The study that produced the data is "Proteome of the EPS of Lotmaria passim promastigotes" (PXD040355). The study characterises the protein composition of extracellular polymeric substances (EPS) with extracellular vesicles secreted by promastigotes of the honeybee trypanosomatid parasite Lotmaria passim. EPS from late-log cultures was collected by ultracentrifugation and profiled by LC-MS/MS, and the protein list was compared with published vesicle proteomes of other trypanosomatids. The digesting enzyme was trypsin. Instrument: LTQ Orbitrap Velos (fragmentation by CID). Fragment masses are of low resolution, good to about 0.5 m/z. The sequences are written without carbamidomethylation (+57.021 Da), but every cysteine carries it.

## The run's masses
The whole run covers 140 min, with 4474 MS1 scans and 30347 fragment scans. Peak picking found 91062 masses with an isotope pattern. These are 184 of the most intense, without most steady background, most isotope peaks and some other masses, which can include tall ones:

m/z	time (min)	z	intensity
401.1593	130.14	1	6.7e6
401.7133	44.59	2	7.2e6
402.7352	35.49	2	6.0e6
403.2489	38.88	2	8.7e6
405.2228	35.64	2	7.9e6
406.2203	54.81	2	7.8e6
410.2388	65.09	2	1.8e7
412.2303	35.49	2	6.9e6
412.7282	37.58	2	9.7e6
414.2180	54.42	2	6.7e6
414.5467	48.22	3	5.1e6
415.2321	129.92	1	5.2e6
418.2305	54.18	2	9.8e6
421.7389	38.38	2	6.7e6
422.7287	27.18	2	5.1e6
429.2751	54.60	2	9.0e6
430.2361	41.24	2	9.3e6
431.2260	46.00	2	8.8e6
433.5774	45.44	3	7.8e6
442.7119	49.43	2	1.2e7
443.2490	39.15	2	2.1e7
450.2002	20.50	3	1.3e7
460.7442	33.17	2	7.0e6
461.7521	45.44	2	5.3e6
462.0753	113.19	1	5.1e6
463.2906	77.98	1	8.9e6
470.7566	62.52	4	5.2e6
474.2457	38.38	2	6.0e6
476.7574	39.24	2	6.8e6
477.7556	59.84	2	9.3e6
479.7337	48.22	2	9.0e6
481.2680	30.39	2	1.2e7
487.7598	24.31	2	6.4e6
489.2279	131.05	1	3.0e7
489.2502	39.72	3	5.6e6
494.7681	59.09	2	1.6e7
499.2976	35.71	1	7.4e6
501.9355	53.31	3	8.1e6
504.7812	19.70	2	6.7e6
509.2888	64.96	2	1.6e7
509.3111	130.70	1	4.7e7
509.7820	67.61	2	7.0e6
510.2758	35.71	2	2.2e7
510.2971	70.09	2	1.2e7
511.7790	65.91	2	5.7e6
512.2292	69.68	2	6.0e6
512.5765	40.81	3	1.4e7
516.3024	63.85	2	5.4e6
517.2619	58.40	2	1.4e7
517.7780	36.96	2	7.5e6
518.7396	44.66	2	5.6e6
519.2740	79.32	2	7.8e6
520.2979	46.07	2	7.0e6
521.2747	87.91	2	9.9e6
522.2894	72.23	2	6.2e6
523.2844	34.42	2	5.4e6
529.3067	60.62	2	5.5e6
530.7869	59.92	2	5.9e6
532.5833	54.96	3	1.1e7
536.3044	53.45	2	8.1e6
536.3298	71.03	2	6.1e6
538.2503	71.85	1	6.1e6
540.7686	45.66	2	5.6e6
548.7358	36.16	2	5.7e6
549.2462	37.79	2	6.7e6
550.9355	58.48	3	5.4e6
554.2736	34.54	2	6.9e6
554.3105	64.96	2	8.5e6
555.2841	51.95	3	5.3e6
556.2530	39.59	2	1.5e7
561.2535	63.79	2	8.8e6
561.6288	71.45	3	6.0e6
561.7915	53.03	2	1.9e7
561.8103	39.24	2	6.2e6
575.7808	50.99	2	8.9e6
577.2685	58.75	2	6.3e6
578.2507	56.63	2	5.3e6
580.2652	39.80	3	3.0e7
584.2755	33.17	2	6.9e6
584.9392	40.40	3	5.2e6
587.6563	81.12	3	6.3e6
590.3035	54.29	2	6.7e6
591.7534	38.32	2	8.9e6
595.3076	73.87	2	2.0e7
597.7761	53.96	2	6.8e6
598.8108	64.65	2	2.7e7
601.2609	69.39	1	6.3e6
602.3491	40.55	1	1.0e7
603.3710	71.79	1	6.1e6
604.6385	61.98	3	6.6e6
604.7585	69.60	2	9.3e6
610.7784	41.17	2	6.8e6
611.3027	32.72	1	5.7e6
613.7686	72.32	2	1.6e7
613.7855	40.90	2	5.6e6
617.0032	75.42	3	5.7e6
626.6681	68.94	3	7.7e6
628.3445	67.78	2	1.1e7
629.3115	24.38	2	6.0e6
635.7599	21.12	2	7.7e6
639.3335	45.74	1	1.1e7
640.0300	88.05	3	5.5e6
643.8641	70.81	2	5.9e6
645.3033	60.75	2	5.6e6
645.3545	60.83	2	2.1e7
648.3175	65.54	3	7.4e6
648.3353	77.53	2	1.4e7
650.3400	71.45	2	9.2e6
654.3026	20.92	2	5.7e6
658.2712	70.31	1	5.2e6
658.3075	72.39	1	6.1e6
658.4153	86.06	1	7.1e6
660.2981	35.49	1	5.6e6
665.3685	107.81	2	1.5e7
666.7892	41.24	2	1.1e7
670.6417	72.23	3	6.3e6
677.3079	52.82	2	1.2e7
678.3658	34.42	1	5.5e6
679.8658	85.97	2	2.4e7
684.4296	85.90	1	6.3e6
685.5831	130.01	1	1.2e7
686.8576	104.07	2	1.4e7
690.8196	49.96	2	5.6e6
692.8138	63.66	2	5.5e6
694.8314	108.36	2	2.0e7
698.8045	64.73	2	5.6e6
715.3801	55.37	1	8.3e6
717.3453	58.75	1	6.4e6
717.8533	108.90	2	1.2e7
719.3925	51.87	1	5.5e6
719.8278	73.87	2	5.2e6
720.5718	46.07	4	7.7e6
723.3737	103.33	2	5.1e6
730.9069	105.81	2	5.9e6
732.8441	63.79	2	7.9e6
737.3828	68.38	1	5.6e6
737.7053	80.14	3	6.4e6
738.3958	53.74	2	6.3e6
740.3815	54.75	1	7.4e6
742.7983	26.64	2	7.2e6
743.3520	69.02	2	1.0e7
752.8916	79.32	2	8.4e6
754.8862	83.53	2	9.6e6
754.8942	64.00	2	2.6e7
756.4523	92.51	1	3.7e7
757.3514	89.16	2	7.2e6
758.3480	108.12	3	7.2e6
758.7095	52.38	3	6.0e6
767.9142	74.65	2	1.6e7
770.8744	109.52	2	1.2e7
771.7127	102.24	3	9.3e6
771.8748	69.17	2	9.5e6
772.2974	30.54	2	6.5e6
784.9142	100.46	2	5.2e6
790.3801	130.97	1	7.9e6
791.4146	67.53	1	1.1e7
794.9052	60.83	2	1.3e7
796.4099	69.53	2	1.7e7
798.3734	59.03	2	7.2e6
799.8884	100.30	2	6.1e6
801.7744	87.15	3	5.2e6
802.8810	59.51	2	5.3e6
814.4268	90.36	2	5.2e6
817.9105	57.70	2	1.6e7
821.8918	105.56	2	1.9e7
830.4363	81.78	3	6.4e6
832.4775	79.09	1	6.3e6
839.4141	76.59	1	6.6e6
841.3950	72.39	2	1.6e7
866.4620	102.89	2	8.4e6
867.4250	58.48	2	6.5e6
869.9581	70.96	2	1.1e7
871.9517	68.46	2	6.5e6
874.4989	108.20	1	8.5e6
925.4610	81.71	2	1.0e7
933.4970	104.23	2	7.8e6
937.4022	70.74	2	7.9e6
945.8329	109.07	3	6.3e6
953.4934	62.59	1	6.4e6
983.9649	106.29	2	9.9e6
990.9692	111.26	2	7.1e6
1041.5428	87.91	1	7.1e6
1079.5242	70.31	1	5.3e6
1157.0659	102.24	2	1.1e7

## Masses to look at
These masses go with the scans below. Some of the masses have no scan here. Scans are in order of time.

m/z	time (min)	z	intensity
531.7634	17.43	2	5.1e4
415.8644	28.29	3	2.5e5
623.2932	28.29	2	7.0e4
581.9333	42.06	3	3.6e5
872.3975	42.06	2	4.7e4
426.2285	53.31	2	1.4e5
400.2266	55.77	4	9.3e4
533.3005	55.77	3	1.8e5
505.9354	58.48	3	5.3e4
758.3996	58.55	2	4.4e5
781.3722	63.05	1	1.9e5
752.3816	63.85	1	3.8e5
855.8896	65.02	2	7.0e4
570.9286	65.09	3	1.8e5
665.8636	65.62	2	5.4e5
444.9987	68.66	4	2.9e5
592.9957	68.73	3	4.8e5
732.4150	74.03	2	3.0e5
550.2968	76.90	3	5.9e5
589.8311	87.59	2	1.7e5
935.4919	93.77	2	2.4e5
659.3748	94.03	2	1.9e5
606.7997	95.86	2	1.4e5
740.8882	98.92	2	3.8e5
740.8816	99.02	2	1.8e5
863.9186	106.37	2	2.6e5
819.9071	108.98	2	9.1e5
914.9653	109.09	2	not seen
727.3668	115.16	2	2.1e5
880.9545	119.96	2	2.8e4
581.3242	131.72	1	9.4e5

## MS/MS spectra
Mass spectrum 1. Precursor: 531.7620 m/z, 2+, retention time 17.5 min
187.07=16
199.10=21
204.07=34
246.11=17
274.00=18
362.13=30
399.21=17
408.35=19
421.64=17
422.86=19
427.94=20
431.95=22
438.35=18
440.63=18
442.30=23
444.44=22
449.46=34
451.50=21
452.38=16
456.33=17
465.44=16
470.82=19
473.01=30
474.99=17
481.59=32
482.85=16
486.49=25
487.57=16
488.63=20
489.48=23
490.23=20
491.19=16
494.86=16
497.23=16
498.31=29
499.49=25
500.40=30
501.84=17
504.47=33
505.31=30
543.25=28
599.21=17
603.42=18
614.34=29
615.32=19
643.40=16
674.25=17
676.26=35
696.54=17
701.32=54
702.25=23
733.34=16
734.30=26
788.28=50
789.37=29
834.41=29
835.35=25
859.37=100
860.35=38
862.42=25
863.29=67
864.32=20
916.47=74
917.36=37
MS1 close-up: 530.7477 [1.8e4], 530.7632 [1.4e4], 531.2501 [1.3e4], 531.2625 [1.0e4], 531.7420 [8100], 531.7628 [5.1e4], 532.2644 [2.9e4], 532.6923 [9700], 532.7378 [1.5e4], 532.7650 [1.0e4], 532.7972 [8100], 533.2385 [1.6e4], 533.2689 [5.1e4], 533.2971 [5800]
Likeliest peptide: LSCQTTPAGK
Certainty: about even
Other candidates: n/a
Interpreted peaks: 187.07 [y2-NH3], 204.07 [y2], 674.25 [b6-NH3], 788.28 [b7], 789.37 [b7 isotope], 859.37 [b8], 860.35 [b8 isotope], 862.42 [y8], 916.47 [b9], 917.36 [b9 isotope]

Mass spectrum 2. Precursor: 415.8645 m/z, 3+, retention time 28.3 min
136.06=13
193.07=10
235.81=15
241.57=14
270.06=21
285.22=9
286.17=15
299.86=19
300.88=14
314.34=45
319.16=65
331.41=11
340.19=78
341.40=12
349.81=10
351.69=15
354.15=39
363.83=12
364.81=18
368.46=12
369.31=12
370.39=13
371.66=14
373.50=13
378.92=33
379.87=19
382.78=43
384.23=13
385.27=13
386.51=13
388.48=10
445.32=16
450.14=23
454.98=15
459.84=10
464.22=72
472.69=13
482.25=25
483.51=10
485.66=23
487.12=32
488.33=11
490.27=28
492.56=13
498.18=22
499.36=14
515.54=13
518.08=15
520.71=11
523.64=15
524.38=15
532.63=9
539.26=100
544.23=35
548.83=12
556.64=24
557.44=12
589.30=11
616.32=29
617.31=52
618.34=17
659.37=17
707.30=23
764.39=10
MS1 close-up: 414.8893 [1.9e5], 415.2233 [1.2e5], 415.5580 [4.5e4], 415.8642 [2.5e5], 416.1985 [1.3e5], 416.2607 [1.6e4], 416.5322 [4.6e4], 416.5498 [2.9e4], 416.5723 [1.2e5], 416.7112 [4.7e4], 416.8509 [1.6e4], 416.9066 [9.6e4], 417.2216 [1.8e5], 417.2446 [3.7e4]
Likeliest peptide: RLGCGYGYGSR
Certainty: almost certain
Other candidates: n/a
Interpreted peaks: 136.06 [Imm-Y], 270.06 [y5++ or b2], 319.16 [y3], 351.69 [y6++], 354.15 [b6++], 382.78 [b7++], 464.22 [b8++], 482.25 [y4], 487.12 [b4], 539.26 [y5], 544.23 [b5], 707.30 [b6], 764.39 [b7]

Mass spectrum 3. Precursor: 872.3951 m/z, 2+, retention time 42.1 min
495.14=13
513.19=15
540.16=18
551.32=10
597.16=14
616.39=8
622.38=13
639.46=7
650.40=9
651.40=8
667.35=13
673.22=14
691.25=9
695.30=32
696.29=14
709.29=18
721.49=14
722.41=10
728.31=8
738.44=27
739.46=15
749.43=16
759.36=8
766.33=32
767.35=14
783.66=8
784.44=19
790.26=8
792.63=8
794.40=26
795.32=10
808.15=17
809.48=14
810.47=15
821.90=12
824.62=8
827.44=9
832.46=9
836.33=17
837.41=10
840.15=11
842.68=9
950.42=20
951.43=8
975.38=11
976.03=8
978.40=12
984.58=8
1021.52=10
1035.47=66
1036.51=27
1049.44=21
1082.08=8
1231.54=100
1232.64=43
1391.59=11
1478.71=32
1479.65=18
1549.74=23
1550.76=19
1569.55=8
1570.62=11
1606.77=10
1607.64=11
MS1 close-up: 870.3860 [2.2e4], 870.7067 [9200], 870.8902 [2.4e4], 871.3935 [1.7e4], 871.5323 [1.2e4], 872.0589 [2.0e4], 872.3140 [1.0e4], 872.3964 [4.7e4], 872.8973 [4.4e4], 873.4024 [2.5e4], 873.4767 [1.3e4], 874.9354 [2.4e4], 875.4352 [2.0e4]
Likeliest peptide: HGASCPVGLAVSCSADR
Certainty: almost certain
Other candidates: n/a
Interpreted peaks: 495.14 [b5-H2O], 513.19 [b5], 616.39 [y12++], 691.25 [b7-H2O], 695.30 [y6], 696.29 [y6 isotope], 709.29 [b7], 728.31 [b15++], 766.33 [b8], 767.35 [b8 isotope], 794.40 [y7], 795.32 [y7 isotope], 950.42 [b10], 951.43 [b10 isotope], 978.40 [y9], 1021.52 [a11], 1035.47 [y10], 1036.51 [y10 isotope], 1049.44 [b11], 1231.54 [y12], 1232.64 [y12 isotope], 1391.59 [y13], 1478.71 [y14], 1479.65 [y14 isotope], 1549.74 [y15], 1550.76 [y15 isotope], 1569.55 [b16], 1606.77 [y16], 1607.64 [y16 isotope]

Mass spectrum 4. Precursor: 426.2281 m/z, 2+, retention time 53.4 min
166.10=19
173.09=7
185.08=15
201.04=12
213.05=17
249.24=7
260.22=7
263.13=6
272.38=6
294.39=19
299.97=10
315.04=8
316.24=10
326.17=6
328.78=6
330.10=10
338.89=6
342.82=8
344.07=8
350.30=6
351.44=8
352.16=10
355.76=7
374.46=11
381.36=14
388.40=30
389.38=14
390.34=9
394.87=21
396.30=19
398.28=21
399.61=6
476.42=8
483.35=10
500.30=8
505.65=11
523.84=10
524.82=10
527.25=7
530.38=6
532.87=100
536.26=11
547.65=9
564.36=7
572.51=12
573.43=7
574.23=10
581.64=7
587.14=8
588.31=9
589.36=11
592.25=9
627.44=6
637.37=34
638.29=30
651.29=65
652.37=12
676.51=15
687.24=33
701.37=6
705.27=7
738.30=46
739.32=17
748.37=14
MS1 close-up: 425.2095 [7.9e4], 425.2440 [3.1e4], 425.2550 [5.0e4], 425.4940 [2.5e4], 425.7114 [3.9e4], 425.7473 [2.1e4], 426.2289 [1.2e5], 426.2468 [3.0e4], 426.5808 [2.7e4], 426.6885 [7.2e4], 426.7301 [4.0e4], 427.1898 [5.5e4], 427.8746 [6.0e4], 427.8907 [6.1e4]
Likeliest peptide: LSDFELK
Certainty: highly likely
Other candidates: TVFDELK, less likely
Interpreted peaks, assuming the first: 173.09 [a2], 201.04 [b2], 260.22 [y2], 316.24 [b3], 326.17 [y5++], 536.26 [y4], 574.23 [b5-H2O], 592.25 [b5], 651.29 [y5], 652.37 [y5 isotope], 687.24 [b6-H2O], 705.27 [b6], 738.30 [y6], 739.32 [y6 isotope]

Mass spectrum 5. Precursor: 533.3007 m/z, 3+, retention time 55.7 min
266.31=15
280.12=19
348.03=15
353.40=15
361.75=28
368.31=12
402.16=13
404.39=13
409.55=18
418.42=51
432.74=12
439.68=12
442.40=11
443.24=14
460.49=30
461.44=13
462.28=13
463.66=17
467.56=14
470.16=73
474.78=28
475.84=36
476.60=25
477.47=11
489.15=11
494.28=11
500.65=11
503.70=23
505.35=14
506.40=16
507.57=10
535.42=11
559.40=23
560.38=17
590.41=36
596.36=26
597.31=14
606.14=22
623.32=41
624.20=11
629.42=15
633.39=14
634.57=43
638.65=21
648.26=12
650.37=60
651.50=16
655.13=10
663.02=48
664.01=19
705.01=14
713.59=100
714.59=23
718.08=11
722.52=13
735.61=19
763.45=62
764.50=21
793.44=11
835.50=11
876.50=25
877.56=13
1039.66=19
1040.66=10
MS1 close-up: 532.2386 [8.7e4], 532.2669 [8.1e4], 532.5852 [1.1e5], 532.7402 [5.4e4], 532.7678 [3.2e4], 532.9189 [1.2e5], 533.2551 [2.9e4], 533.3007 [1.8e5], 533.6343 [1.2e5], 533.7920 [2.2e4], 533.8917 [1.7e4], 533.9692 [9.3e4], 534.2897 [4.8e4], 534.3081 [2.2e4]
Likeliest peptide: KGHHVYIIDFGLAK
Certainty: almost certain
Other candidates: n/a
Interpreted peaks: 361.75 [b6++], 418.42 [b7++], 443.24 [b4-NH3], 474.78 [b8++], 535.42 [y5], 559.40 [b5], 606.14 [b10++], 633.39 [y6-NH3], 634.57 [b11++], 638.65 [y11++], 650.37 [y6], 651.50 [y6 isotope], 735.61 [y13++], 763.45 [y7], 764.50 [y7 isotope], 835.50 [b7], 876.50 [y8], 877.56 [y8 isotope], 1039.66 [y9], 1040.66 [y9 isotope]

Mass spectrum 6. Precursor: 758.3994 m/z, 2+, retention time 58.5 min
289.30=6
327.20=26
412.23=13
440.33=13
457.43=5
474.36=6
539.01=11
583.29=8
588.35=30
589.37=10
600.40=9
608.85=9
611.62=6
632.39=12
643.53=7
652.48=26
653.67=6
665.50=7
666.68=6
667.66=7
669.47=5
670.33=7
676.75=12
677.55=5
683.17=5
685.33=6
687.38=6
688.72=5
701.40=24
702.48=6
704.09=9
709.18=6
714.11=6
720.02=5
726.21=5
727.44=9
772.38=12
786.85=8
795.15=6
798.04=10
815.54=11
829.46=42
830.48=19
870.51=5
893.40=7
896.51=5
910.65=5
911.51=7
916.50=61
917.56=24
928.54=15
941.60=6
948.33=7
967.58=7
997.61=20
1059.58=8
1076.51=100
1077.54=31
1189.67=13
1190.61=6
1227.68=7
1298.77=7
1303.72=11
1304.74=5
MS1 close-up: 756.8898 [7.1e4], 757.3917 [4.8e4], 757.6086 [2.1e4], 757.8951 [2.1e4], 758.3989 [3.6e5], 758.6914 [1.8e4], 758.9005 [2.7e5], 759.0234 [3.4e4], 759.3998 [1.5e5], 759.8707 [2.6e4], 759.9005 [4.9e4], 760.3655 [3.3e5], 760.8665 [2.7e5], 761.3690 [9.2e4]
Likeliest peptide: VINICSGALNNAAAK
Certainty: almost certain
Other candidates: n/a
Interpreted peaks: 289.30 [y3], 327.20 [b3], 412.23 [a4], 440.33 [b4], 474.36 [y5], 539.01 [y11++], 583.29 [b5-NH3], 588.35 [y6], 589.37 [y6 isotope], 600.40 [b5], 652.48 [y13++], 669.47 [b6-H2O], 670.33 [b6-NH3], 687.38 [b6], 701.40 [y7], 702.48 [y7 isotope], 727.44 [b7-NH3], 772.38 [y8], 815.54 [b8], 829.46 [y9], 830.48 [y9 isotope], 910.65 [b9-H2O], 911.51 [b9-NH3], 916.50 [y10], 917.56 [y10 isotope], 928.54 [b9], 1059.58 [y11-NH3], 1076.51 [y11], 1077.54 [y11 isotope], 1189.67 [y12], 1190.61 [y12 isotope], 1227.68 [b12], 1298.77 [b13], 1303.72 [y13], 1304.74 [y13 isotope]

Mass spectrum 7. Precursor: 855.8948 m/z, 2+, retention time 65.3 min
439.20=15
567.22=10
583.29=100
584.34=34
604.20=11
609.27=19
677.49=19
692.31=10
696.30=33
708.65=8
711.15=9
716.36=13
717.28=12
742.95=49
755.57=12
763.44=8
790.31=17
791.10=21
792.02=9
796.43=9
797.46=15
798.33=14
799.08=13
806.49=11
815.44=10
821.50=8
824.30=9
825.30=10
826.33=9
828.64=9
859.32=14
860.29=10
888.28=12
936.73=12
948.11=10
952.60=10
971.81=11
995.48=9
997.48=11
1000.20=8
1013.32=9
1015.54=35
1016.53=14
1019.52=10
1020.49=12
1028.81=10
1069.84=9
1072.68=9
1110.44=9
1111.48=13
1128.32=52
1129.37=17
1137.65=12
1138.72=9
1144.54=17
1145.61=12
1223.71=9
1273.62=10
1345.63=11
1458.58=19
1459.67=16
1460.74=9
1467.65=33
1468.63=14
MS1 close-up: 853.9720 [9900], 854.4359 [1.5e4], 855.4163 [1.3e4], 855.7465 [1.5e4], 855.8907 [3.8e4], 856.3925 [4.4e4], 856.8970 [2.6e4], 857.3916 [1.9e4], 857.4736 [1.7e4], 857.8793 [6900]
Likeliest peptide: DHWQEYPGDPLEPK
Certainty: almost certain
Other candidates: n/a
Interpreted peaks: 439.20 [b3], 567.22 [b4], 583.29 [y5], 584.34 [y5 isotope], 696.30 [b5], 859.32 [b6], 995.48 [b8-H2O], 997.48 [y9-H2O], 1013.32 [b8], 1015.54 [y9], 1016.53 [y9 isotope], 1110.44 [b9-H2O], 1111.48 [b9-NH3], 1128.32 [b9], 1129.37 [b9 isotope], 1144.54 [y10], 1145.61 [y10 isotope], 1458.58 [y12], 1459.67 [y12 isotope], 1467.65 [b12], 1468.63 [b12 isotope]

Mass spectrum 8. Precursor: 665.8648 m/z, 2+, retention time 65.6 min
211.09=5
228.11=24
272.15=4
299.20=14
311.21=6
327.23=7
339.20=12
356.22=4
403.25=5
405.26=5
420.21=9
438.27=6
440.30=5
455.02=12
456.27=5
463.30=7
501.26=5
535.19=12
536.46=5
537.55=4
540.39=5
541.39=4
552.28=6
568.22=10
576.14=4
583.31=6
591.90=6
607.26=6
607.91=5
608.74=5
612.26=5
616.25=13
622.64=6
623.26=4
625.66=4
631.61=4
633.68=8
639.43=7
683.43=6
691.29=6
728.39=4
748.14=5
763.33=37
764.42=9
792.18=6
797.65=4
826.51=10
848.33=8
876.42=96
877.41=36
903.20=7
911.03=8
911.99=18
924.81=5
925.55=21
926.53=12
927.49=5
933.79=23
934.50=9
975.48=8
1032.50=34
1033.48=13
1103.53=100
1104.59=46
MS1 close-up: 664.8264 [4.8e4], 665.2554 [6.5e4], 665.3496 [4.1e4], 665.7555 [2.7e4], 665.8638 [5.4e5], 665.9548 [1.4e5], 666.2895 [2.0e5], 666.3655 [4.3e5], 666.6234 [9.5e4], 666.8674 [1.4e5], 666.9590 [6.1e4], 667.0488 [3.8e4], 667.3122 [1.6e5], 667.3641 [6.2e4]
Likeliest peptide: VQAGVLDIDSSVK
Certainty: almost certain
Other candidates: n/a
Interpreted peaks: 211.09 [b2-NH3], 228.11 [b2], 299.20 [b3], 339.20 [b4-NH3], 356.22 [b4], 403.25 [y4-NH3], 420.21 [y4], 438.27 [b5-NH3], 455.02 [b5], 535.19 [y5], 552.28 [y11++], 568.22 [b6], 616.25 [y12++], 683.43 [b7], 763.33 [y7], 764.42 [y7 isotope], 876.42 [y8], 877.41 [y8 isotope], 975.48 [y9], 1032.50 [y10], 1033.48 [y10 isotope], 1103.53 [y11], 1104.59 [y11 isotope]

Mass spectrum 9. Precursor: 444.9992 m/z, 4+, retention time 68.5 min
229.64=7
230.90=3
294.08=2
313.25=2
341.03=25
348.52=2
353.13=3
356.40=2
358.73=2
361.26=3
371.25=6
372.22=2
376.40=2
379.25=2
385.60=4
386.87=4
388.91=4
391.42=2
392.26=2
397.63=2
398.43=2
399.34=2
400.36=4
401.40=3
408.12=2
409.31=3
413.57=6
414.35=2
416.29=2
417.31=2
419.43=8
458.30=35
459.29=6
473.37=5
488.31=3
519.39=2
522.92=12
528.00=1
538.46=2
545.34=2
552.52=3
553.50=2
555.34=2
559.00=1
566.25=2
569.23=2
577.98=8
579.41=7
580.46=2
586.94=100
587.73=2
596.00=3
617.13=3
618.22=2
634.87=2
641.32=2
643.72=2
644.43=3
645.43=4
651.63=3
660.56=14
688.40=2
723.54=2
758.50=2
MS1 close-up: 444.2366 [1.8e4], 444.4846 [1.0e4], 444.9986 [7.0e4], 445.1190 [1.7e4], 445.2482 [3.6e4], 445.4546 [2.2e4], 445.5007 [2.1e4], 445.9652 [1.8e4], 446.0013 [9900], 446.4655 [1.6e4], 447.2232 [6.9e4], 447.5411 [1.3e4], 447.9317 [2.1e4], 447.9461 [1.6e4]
Likeliest peptide: KTVEETIKNEFPTLK
Certainty: almost certain
Other candidates: n/a
Interpreted peaks: 361.26 [y3], 458.30 [y4 or b4], 545.34 [y9++], 577.98 [b10-H2O++], 586.94 [b10++], 596.00 [y10++], 660.56 [y11++ or b11++]

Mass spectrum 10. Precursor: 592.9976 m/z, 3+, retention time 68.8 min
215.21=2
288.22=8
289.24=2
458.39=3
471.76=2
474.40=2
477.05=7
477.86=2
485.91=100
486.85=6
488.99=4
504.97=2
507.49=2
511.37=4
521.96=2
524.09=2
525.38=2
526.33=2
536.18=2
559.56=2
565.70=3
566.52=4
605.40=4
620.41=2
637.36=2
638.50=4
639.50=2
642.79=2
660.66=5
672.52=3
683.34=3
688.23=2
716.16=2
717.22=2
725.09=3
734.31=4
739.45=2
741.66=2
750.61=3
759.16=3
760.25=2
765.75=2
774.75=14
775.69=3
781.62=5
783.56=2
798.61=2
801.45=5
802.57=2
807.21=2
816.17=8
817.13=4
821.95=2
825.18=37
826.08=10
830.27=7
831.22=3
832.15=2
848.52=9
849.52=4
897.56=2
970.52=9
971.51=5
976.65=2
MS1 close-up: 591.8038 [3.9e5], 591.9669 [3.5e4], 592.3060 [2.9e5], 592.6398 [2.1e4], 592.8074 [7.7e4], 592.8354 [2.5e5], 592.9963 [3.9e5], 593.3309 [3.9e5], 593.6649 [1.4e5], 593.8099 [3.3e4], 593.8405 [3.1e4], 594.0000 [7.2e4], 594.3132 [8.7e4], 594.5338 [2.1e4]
Likeliest peptide: KTVEETIKNEFPTLK
Certainty: almost certain
Other candidates: n/a
Interpreted peaks: 488.99 [y8++], 605.40 [y5], 725.09 [y12++], 734.31 [y6], 774.75 [y13++], 801.45 [b7], 802.57 [b7 isotope], 816.17 [b14++ or y14-H2O++], 825.18 [y14++], 848.52 [y7], 849.52 [y7 isotope], 976.65 [y8]

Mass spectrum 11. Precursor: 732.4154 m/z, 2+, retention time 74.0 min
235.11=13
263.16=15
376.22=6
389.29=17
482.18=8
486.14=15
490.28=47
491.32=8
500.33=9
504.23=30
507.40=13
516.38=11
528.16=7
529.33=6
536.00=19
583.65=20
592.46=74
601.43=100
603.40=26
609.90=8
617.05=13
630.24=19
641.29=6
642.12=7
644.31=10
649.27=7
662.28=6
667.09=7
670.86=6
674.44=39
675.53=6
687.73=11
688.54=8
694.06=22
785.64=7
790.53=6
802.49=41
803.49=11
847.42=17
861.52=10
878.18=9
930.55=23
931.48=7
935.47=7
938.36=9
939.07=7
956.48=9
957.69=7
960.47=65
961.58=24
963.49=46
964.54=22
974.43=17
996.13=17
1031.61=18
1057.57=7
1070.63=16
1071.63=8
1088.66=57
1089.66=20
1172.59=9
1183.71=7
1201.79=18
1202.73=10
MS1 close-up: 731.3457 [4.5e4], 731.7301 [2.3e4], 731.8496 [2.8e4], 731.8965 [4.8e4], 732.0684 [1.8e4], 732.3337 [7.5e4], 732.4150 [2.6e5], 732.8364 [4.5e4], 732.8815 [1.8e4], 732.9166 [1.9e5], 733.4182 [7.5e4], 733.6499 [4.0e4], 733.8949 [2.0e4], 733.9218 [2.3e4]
Likeliest peptide: YVLGTQQALTTLR
Certainty: almost certain
Other candidates: n/a
Interpreted peaks: 235.11 [a2], 263.16 [b2], 376.22 [b3], 389.29 [y3], 490.28 [y4], 491.32 [y4 isotope], 507.40 [y9-H2O++], 516.38 [b5-H2O or y9++], 536.00 [y10-H2O++], 592.46 [y11-H2O++], 601.43 [y11++], 603.40 [y5], 644.31 [b6-H2O], 662.28 [b6], 674.44 [y6], 675.53 [y6 isotope], 790.53 [b7], 802.49 [y7], 803.49 [y7 isotope], 861.52 [b8], 930.55 [y8], 931.48 [y8 isotope], 956.48 [b9-H2O], 974.43 [b9], 1031.61 [y9], 1057.57 [b10-H2O], 1070.63 [y10-H2O], 1088.66 [y10], 1089.66 [y10 isotope], 1183.71 [y11-H2O], 1201.79 [y11], 1202.73 [y11 isotope]

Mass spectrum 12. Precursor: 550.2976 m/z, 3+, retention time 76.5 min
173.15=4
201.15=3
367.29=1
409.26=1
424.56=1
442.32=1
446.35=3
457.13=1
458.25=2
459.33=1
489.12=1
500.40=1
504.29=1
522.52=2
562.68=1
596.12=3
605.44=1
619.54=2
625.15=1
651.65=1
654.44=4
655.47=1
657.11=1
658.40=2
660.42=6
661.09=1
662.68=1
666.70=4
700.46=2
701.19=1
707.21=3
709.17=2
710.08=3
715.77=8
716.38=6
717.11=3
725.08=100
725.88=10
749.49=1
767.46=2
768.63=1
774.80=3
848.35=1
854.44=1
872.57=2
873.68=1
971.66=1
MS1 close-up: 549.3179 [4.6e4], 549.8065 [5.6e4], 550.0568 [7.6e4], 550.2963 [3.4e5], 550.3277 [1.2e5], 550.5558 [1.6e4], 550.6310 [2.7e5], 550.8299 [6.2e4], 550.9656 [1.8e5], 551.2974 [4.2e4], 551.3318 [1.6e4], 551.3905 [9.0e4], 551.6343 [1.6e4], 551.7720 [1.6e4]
Likeliest peptide: TVEETIKNEFPTLK
Certainty: almost certain
Other candidates: n/a
Interpreted peaks: 173.15 [a2], 201.15 [b2], 660.42 [y11++], 725.08 [y12++], 774.80 [y13++]

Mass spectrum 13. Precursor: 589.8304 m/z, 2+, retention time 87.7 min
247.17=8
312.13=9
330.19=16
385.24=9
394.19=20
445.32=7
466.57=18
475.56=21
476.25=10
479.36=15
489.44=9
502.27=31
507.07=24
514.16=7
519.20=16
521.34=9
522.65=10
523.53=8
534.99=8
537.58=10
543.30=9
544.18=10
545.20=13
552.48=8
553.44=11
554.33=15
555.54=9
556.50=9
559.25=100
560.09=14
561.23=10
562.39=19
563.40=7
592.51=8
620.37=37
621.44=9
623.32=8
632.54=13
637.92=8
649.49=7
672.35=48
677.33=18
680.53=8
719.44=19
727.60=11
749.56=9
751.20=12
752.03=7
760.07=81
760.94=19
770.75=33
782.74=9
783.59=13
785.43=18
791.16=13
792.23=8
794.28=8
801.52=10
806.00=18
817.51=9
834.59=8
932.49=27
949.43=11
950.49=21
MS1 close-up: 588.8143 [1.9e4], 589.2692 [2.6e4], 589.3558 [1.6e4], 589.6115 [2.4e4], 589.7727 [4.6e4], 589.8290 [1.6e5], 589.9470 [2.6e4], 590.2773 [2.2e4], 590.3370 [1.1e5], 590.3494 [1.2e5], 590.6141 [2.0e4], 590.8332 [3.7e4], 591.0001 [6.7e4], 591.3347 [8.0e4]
Likeliest peptide: VFFILGGPGSGK
Certainty: almost certain
Other candidates: n/a
Interpreted peaks: 247.17 [b2], 330.19 [y4-H2O], 394.19 [b3], 445.32 [y5], 479.36 [a4], 502.27 [y6], 559.25 [y7], 560.09 [y7 isotope], 592.51 [a5], 620.37 [b5], 621.44 [b5 isotope], 649.49 [a6], 672.35 [y8], 677.33 [b6], 785.43 [y9], 932.49 [y10]

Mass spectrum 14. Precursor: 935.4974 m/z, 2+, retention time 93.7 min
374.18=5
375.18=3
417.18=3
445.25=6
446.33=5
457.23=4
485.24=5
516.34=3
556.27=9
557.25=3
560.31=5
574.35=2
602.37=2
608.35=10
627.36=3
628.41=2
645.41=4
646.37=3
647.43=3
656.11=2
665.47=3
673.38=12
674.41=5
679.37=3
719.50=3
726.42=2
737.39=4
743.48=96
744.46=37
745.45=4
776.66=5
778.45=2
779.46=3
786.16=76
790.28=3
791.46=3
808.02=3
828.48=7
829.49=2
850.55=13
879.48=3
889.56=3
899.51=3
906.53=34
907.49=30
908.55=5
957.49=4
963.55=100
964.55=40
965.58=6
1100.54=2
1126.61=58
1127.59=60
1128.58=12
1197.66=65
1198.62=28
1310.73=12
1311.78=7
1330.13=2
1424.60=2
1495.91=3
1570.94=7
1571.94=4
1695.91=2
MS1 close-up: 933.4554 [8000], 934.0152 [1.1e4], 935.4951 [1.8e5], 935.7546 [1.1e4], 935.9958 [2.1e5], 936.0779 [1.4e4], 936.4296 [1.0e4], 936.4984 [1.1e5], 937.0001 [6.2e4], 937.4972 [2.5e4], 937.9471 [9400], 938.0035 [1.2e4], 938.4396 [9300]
Likeliest peptide: AVEPYIAYGYPSLATVR
Certainty: almost certain
Other candidates: n/a
Interpreted peaks: 446.33 [y4], 560.31 [b5], 645.41 [a6], 673.38 [b6], 674.41 [b6 isotope], 737.39 [y13++], 743.48 [y7], 786.16 [y14++], 850.55 [y15++], 879.48 [a8], 906.53 [y8], 963.55 [y9], 1126.61 [y10], 1127.59 [b10], 1128.58 [b10 isotope], 1197.66 [y11], 1198.62 [y11 isotope], 1310.73 [y12], 1424.60 [b13], 1495.91 [b14], 1570.94 [y14], 1571.94 [y14 isotope], 1695.91 [b16]

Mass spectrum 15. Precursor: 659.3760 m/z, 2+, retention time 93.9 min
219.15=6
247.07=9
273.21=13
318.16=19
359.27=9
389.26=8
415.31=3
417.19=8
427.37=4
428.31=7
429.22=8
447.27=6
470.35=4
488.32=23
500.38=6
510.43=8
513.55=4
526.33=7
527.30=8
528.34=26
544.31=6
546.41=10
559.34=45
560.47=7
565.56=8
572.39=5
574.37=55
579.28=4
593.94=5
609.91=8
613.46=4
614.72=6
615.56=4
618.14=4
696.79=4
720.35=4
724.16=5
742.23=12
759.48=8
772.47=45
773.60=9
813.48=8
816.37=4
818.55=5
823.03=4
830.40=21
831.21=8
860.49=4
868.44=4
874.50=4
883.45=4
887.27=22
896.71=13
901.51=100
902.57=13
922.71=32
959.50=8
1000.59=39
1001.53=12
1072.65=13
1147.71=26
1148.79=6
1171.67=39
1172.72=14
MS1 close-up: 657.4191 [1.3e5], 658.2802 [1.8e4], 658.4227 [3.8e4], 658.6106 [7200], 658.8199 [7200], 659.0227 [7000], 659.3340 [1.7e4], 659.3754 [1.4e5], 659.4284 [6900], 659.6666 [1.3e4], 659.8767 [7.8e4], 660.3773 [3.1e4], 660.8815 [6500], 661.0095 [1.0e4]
Likeliest peptide: VAFVENVAELVK
Certainty: almost certain
Other candidates: n/a
Interpreted peaks: 318.16 [b3], 359.27 [y3], 389.26 [a4], 417.19 [b4], 470.35 [y4-H2O], 488.32 [y4], 528.34 [b5-H2O], 546.41 [b5], 559.34 [y5], 560.47 [y5 isotope], 565.56 [y10-H2O++], 574.37 [y10++], 609.91 [y11++], 759.48 [b7], 772.47 [y7], 773.60 [y7 isotope], 813.48 [b8-NH3], 830.40 [b8], 831.21 [b8 isotope], 883.45 [y8-H2O], 901.51 [y8], 902.57 [y8 isotope], 959.50 [b9], 1000.59 [y9], 1001.53 [y9 isotope], 1072.65 [b10], 1147.71 [y10], 1148.79 [y10 isotope], 1171.67 [b11], 1172.72 [b11 isotope]

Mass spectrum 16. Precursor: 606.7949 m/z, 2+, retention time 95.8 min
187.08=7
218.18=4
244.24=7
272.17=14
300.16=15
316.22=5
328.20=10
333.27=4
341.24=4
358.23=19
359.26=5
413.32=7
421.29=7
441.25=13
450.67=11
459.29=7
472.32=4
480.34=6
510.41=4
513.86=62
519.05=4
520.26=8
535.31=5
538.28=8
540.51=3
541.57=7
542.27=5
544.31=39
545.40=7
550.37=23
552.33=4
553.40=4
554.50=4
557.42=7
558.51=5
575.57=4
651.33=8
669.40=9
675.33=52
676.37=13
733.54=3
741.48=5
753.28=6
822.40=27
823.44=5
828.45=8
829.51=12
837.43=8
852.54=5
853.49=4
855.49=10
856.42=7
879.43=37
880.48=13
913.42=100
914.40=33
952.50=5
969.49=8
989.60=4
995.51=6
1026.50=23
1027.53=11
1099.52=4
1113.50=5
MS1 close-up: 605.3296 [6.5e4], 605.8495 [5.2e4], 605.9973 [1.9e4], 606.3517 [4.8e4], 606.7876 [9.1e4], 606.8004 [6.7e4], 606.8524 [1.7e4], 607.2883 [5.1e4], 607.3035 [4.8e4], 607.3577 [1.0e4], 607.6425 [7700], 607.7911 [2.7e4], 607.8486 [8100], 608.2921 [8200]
Likeliest peptide: VSFGFMWNPK
Certainty: almost certain
Other candidates: n/a
Interpreted peaks: 187.08 [b2], 244.24 [y2], 316.22 [b3-H2O], 341.24 [y3-NH3], 358.23 [y3], 359.26 [y3 isotope], 513.86 [y8++], 520.26 [b5-H2O], 538.28 [b5], 544.31 [y4], 545.40 [y4 isotope], 557.42 [y9++], 651.33 [b6-H2O], 669.40 [b6], 675.33 [y5], 676.37 [y5 isotope], 822.40 [y6], 823.44 [y6 isotope], 837.43 [b7-H2O], 855.49 [b7], 879.43 [y7], 880.48 [y7 isotope], 952.50 [b8-NH3], 969.49 [b8], 1026.50 [y8], 1027.53 [y8 isotope], 1113.50 [y9]

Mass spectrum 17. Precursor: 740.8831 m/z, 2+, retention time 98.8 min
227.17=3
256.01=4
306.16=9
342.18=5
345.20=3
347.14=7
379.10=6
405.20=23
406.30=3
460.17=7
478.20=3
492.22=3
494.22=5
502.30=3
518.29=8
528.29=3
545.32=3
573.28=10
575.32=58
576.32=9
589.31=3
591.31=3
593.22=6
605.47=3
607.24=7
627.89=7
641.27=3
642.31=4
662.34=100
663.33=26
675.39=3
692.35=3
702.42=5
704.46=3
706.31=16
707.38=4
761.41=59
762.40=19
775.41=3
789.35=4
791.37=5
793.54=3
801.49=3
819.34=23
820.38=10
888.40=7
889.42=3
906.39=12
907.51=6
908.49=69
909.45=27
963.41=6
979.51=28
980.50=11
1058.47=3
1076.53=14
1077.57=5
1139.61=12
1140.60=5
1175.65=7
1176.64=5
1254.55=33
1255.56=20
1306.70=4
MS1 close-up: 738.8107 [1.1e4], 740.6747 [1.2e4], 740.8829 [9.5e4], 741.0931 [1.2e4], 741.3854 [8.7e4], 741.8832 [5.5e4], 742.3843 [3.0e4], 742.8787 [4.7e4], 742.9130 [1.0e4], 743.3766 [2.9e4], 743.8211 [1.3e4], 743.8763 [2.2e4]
Likeliest peptide: LIDCAFVSGIVMR
Certainty: almost certain
Other candidates: n/a
Interpreted peaks: 227.17 [b2], 306.16 [y2], 342.18 [b3], 405.20 [y3], 406.30 [y3 isotope], 502.30 [b4], 518.29 [y4], 545.32 [a5], 573.28 [b5], 575.32 [y5], 576.32 [y5 isotope], 627.89 [y11++], 662.34 [y6], 663.33 [y6 isotope], 692.35 [a6], 702.42 [b6-H2O], 761.41 [y7], 762.40 [y7 isotope], 791.37 [a7], 801.49 [b7-H2O], 819.34 [b7], 820.38 [b7 isotope], 888.40 [b8-H2O], 889.42 [b8-H2O isotope], 906.39 [b8], 907.51 [b8 isotope], 908.49 [y8], 909.45 [y8 isotope], 963.41 [b9], 979.51 [y9], 980.50 [y9 isotope], 1058.47 [b10-H2O], 1076.53 [b10], 1077.57 [b10 isotope], 1139.61 [y10], 1140.60 [y10 isotope], 1175.65 [b11], 1176.64 [b11 isotope], 1254.55 [y11], 1255.56 [y11 isotope], 1306.70 [b12]

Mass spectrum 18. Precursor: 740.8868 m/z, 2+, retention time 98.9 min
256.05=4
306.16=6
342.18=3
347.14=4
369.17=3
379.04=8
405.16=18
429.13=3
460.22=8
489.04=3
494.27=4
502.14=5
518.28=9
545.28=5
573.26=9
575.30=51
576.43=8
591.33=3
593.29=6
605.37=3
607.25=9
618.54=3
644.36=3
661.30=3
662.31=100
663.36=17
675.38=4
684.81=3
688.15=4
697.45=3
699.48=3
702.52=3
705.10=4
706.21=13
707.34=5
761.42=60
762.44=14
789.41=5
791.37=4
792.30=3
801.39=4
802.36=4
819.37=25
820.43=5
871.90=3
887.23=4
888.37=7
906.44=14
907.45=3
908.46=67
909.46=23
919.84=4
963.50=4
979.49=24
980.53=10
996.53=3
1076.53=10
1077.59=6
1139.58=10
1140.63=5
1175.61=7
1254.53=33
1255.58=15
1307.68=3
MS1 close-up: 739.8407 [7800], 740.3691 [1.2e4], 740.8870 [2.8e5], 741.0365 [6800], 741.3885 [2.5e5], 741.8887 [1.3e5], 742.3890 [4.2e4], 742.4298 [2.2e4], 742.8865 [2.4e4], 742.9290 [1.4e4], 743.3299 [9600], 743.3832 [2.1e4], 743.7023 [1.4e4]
The same precursor as scan 17 and at about the same time. The peaks in common include that scan's y4, y5, y6, y7, y8, y9, y10 and y11.
Likeliest peptide: LIDCAFVSGIVMR
Certainty: almost certain
Other candidates: n/a
Interpreted peaks: 306.16 [y2], 342.18 [b3], 405.16 [y3], 502.14 [b4], 518.28 [y4], 545.28 [a5], 573.26 [b5], 575.30 [y5], 576.43 [y5 isotope], 644.36 [y6-H2O], 662.31 [y6], 663.36 [y6 isotope], 761.42 [y7], 762.44 [y7 isotope], 791.37 [a7], 801.39 [b7-H2O], 819.37 [b7], 820.43 [b7 isotope], 888.37 [b8-H2O], 906.44 [b8], 907.45 [b8 isotope], 908.46 [y8], 909.46 [y8 isotope], 963.50 [b9], 979.49 [y9], 980.53 [y9 isotope], 1076.53 [b10], 1077.59 [b10 isotope], 1139.58 [y10], 1140.63 [y10 isotope], 1175.61 [b11], 1254.53 [y11], 1255.58 [y11 isotope]

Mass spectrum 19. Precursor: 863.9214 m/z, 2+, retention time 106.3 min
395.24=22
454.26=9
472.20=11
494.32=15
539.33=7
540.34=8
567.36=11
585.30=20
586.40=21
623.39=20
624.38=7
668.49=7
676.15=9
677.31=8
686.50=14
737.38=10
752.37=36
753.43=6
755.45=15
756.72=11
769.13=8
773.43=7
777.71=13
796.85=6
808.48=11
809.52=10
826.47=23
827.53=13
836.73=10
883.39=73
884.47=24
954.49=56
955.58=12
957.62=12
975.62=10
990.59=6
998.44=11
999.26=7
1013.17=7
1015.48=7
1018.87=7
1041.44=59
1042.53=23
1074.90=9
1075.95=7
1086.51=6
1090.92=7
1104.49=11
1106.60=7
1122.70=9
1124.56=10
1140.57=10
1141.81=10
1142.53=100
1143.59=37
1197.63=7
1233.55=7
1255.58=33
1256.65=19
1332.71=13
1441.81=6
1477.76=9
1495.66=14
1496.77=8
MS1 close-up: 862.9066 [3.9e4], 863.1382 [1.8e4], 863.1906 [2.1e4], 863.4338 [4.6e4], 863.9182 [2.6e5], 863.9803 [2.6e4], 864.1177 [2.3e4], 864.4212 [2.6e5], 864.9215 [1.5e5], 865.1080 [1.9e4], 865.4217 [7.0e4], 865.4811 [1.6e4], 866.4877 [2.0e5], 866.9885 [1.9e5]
Likeliest peptide: ATLGEITSAMEEVYGR
Certainty: almost certain
Other candidates: n/a
Interpreted peaks: 395.24 [y3], 454.26 [b5-H2O], 472.20 [b5], 494.32 [y4], 567.36 [b6-H2O], 585.30 [b6], 623.39 [y5], 624.38 [y5 isotope], 668.49 [b7-H2O], 686.50 [b7], 752.37 [y6], 753.43 [y6 isotope], 755.45 [b8-H2O], 773.43 [b8], 826.47 [b9-H2O], 827.53 [b9-H2O isotope], 883.39 [y7], 884.47 [y7 isotope], 954.49 [y8], 955.58 [y8 isotope], 975.62 [b10], 1041.44 [y9], 1042.53 [y9 isotope], 1086.51 [b11-H2O], 1104.49 [b11], 1124.56 [y10-H2O], 1142.53 [y10], 1143.59 [y10 isotope], 1233.55 [b12], 1255.58 [y11], 1256.65 [y11 isotope], 1332.71 [b13], 1441.81 [y13], 1477.76 [b14-H2O], 1495.66 [b14], 1496.77 [b14 isotope]

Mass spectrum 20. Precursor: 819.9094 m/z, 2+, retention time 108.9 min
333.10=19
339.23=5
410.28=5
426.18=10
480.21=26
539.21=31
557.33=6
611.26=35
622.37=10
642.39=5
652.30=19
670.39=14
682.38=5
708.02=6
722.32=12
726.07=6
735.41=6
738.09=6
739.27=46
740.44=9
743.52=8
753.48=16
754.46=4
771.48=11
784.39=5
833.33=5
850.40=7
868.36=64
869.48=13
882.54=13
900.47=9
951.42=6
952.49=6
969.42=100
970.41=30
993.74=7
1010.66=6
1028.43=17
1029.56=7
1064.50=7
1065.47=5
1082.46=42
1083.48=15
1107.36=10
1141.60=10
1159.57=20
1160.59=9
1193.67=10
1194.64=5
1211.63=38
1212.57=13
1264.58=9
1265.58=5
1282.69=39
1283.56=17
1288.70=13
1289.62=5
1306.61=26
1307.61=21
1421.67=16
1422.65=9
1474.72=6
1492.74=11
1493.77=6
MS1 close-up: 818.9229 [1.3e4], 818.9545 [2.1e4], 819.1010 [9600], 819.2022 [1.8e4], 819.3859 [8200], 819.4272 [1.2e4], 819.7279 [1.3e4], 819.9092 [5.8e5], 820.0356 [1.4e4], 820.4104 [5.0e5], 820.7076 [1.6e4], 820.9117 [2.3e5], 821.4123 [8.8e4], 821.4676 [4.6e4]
Likeliest peptide: GLSVAELTQ[Deamidated]QMFDAK
Certainty: highly likely
Other candidates: n/a
Interpreted peaks: 333.10 [y3], 339.23 [b4-H2O], 410.28 [b5-H2O], 480.21 [y4], 539.21 [b6-H2O], 557.33 [b6], 611.26 [y5], 642.39 [a7], 652.30 [b7-H2O], 670.39 [b7], 682.38 [y12-H2O++], 722.32 [y6-NH3], 739.27 [y6], 740.44 [y6 isotope], 753.48 [b8-H2O], 754.46 [b8-H2O isotope], 771.48 [b8], 850.40 [y7-H2O], 868.36 [y7], 869.48 [y7 isotope], 900.47 [b9], 951.42 [y8-H2O], 952.49 [y8-NH3], 969.42 [y8], 970.41 [y8 isotope], 1028.43 [b10], 1029.56 [b10 isotope], 1064.50 [y9-H2O], 1082.46 [y9], 1083.48 [y9 isotope], 1141.60 [b11-H2O], 1159.57 [b11], 1160.59 [b11 isotope], 1211.63 [y10], 1212.57 [y10 isotope], 1264.58 [y11-H2O], 1282.69 [y11], 1283.56 [y11 isotope], 1306.61 [b12], 1307.61 [b12 isotope], 1421.67 [b13], 1422.65 [b13 isotope], 1474.72 [b14-H2O], 1492.74 [b14], 1493.77 [b14 isotope]

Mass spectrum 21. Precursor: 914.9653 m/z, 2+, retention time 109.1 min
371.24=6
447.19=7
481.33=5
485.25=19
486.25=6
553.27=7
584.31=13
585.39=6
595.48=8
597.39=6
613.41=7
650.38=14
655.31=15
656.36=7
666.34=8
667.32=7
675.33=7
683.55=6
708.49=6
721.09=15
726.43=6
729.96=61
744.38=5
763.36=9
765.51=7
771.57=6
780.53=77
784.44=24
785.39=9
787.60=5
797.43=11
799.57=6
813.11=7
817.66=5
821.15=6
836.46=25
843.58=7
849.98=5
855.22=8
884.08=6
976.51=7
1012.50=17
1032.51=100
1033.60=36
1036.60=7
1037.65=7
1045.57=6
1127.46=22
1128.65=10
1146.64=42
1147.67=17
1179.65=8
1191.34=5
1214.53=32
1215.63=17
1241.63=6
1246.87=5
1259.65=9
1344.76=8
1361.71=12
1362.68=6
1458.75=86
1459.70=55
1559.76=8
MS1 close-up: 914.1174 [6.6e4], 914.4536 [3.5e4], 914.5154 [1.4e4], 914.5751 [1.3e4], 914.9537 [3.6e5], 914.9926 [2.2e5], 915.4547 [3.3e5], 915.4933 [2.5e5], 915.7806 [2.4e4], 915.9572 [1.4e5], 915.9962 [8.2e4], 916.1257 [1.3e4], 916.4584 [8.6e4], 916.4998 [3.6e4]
Likeliest peptide: LGVTPFSDIDEAVFYR
Certainty: almost certain
Other candidates: n/a
Interpreted peaks: 371.24 [b4], 485.25 [y3], 486.25 [y3 isotope], 584.31 [y4], 585.39 [y4 isotope], 597.39 [b6-H2O], 655.31 [y5], 656.36 [y5 isotope], 721.09 [y12-H2O++], 729.96 [y12++], 780.53 [y13++], 784.44 [y6], 785.39 [y6 isotope], 1012.50 [y8], 1045.57 [b10], 1127.46 [y9], 1128.65 [y9 isotope], 1214.53 [y10], 1215.63 [y10 isotope], 1344.76 [b13], 1361.71 [y11], 1362.68 [y11 isotope], 1458.75 [y12], 1459.70 [y12 isotope], 1559.76 [y13]

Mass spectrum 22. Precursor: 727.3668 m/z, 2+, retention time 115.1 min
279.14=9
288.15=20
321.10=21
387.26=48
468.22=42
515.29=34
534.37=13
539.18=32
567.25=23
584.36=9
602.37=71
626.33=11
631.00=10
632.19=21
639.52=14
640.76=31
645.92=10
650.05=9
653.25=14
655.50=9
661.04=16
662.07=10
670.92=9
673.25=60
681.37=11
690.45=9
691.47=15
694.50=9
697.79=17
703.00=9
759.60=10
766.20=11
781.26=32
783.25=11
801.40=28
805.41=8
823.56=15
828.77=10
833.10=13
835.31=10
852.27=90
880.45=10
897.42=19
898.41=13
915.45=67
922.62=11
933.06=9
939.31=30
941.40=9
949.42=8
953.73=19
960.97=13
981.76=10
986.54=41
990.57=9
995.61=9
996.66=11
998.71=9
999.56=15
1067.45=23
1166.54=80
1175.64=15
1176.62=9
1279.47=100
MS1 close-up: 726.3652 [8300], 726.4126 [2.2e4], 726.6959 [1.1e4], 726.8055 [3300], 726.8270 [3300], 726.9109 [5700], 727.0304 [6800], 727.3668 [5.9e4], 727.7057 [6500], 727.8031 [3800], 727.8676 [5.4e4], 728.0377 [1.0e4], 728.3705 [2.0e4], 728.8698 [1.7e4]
Likeliest peptide: [Acetyl]-MFFANQASQVLR
Certainty: almost certain
Other candidates: n/a
Interpreted peaks: 288.15 [y2], 321.10 [b2], 387.26 [y3], 468.22 [b3], 515.29 [y4], 539.18 [b4], 567.25 [y10++], 602.37 [y5], 640.76 [y11++], 653.25 [b5], 673.25 [y6], 781.26 [b6], 801.40 [y7], 835.31 [b7-NH3], 852.27 [b7], 897.42 [y8-H2O], 915.45 [y8], 939.31 [b8], 986.54 [y9], 1067.45 [b9], 1166.54 [b10], 1279.47 [b11]

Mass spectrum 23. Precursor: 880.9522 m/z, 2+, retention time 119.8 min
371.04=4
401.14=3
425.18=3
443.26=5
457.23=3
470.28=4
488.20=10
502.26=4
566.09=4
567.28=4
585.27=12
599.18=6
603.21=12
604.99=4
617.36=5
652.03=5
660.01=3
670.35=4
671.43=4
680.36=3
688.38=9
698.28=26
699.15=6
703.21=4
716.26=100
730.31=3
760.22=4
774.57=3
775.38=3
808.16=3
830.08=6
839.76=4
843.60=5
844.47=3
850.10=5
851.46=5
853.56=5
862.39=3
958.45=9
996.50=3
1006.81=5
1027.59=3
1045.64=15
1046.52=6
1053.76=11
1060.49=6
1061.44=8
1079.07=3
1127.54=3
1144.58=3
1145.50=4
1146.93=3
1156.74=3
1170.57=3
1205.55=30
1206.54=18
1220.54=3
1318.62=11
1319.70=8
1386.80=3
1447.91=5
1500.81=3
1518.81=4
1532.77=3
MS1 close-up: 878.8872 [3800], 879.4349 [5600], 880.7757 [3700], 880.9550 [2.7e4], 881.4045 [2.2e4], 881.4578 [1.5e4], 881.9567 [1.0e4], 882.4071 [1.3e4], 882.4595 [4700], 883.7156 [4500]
Likeliest peptide: ELAEICSDILELLDK
Certainty: almost certain
Other candidates: n/a
Interpreted peaks: 425.18 [b4-H2O], 443.26 [b4], 470.28 [y4-H2O], 488.20 [y4], 603.21 [y10++], 617.36 [y5], 688.38 [a6], 698.28 [b6-H2O], 699.15 [b6-H2O isotope], 716.26 [b6], 730.31 [y6], 843.60 [y7], 844.47 [y7 isotope], 958.45 [y8], 1027.59 [y9-H2O], 1045.64 [y9], 1046.52 [y9 isotope], 1144.58 [b10], 1205.55 [y10], 1206.54 [y10 isotope], 1318.62 [y11], 1319.70 [y11 isotope], 1518.81 [y13]

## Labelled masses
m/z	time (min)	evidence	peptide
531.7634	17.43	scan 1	LSCQTTPAGK (only a guess)
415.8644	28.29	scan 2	RLGCGYGYGSR
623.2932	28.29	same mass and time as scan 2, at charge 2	RLGCGYGYGSR
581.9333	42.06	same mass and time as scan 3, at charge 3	HGASCPVGLAVSCSADR
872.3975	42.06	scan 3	HGASCPVGLAVSCSADR
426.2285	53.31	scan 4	LSDFELK
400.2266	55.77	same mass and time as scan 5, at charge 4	KGHHVYIIDFGLAK
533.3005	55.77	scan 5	KGHHVYIIDFGLAK
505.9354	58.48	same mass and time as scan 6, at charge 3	VINICSGALNNAAAK
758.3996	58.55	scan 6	VINICSGALNNAAAK
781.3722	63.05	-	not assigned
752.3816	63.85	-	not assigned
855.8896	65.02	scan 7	DHWQEYPGDPLEPK
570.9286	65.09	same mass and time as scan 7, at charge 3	DHWQEYPGDPLEPK
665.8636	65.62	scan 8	VQAGVLDIDSSVK
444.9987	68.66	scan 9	KTVEETIKNEFPTLK
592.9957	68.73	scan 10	KTVEETIKNEFPTLK
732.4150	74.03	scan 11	YVLGTQQALTTLR
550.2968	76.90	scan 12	TVEETIKNEFPTLK
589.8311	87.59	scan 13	VFFILGGPGSGK
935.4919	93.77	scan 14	AVEPYIAYGYPSLATVR
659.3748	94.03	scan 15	VAFVENVAELVK
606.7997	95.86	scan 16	VSFGFMWNPK
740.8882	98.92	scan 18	LIDCAFVSGIVMR
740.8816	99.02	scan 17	LIDCAFVSGIVMR
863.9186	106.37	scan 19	ATLGEITSAMEEVYGR
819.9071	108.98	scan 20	GLSVAELTQ[Deamidated]QMFDAK
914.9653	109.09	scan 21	LGVTPFSDIDEAVFYR
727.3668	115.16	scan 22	[Acetyl]-MFFANQASQVLR
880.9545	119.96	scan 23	ELAEICSDILELLDK
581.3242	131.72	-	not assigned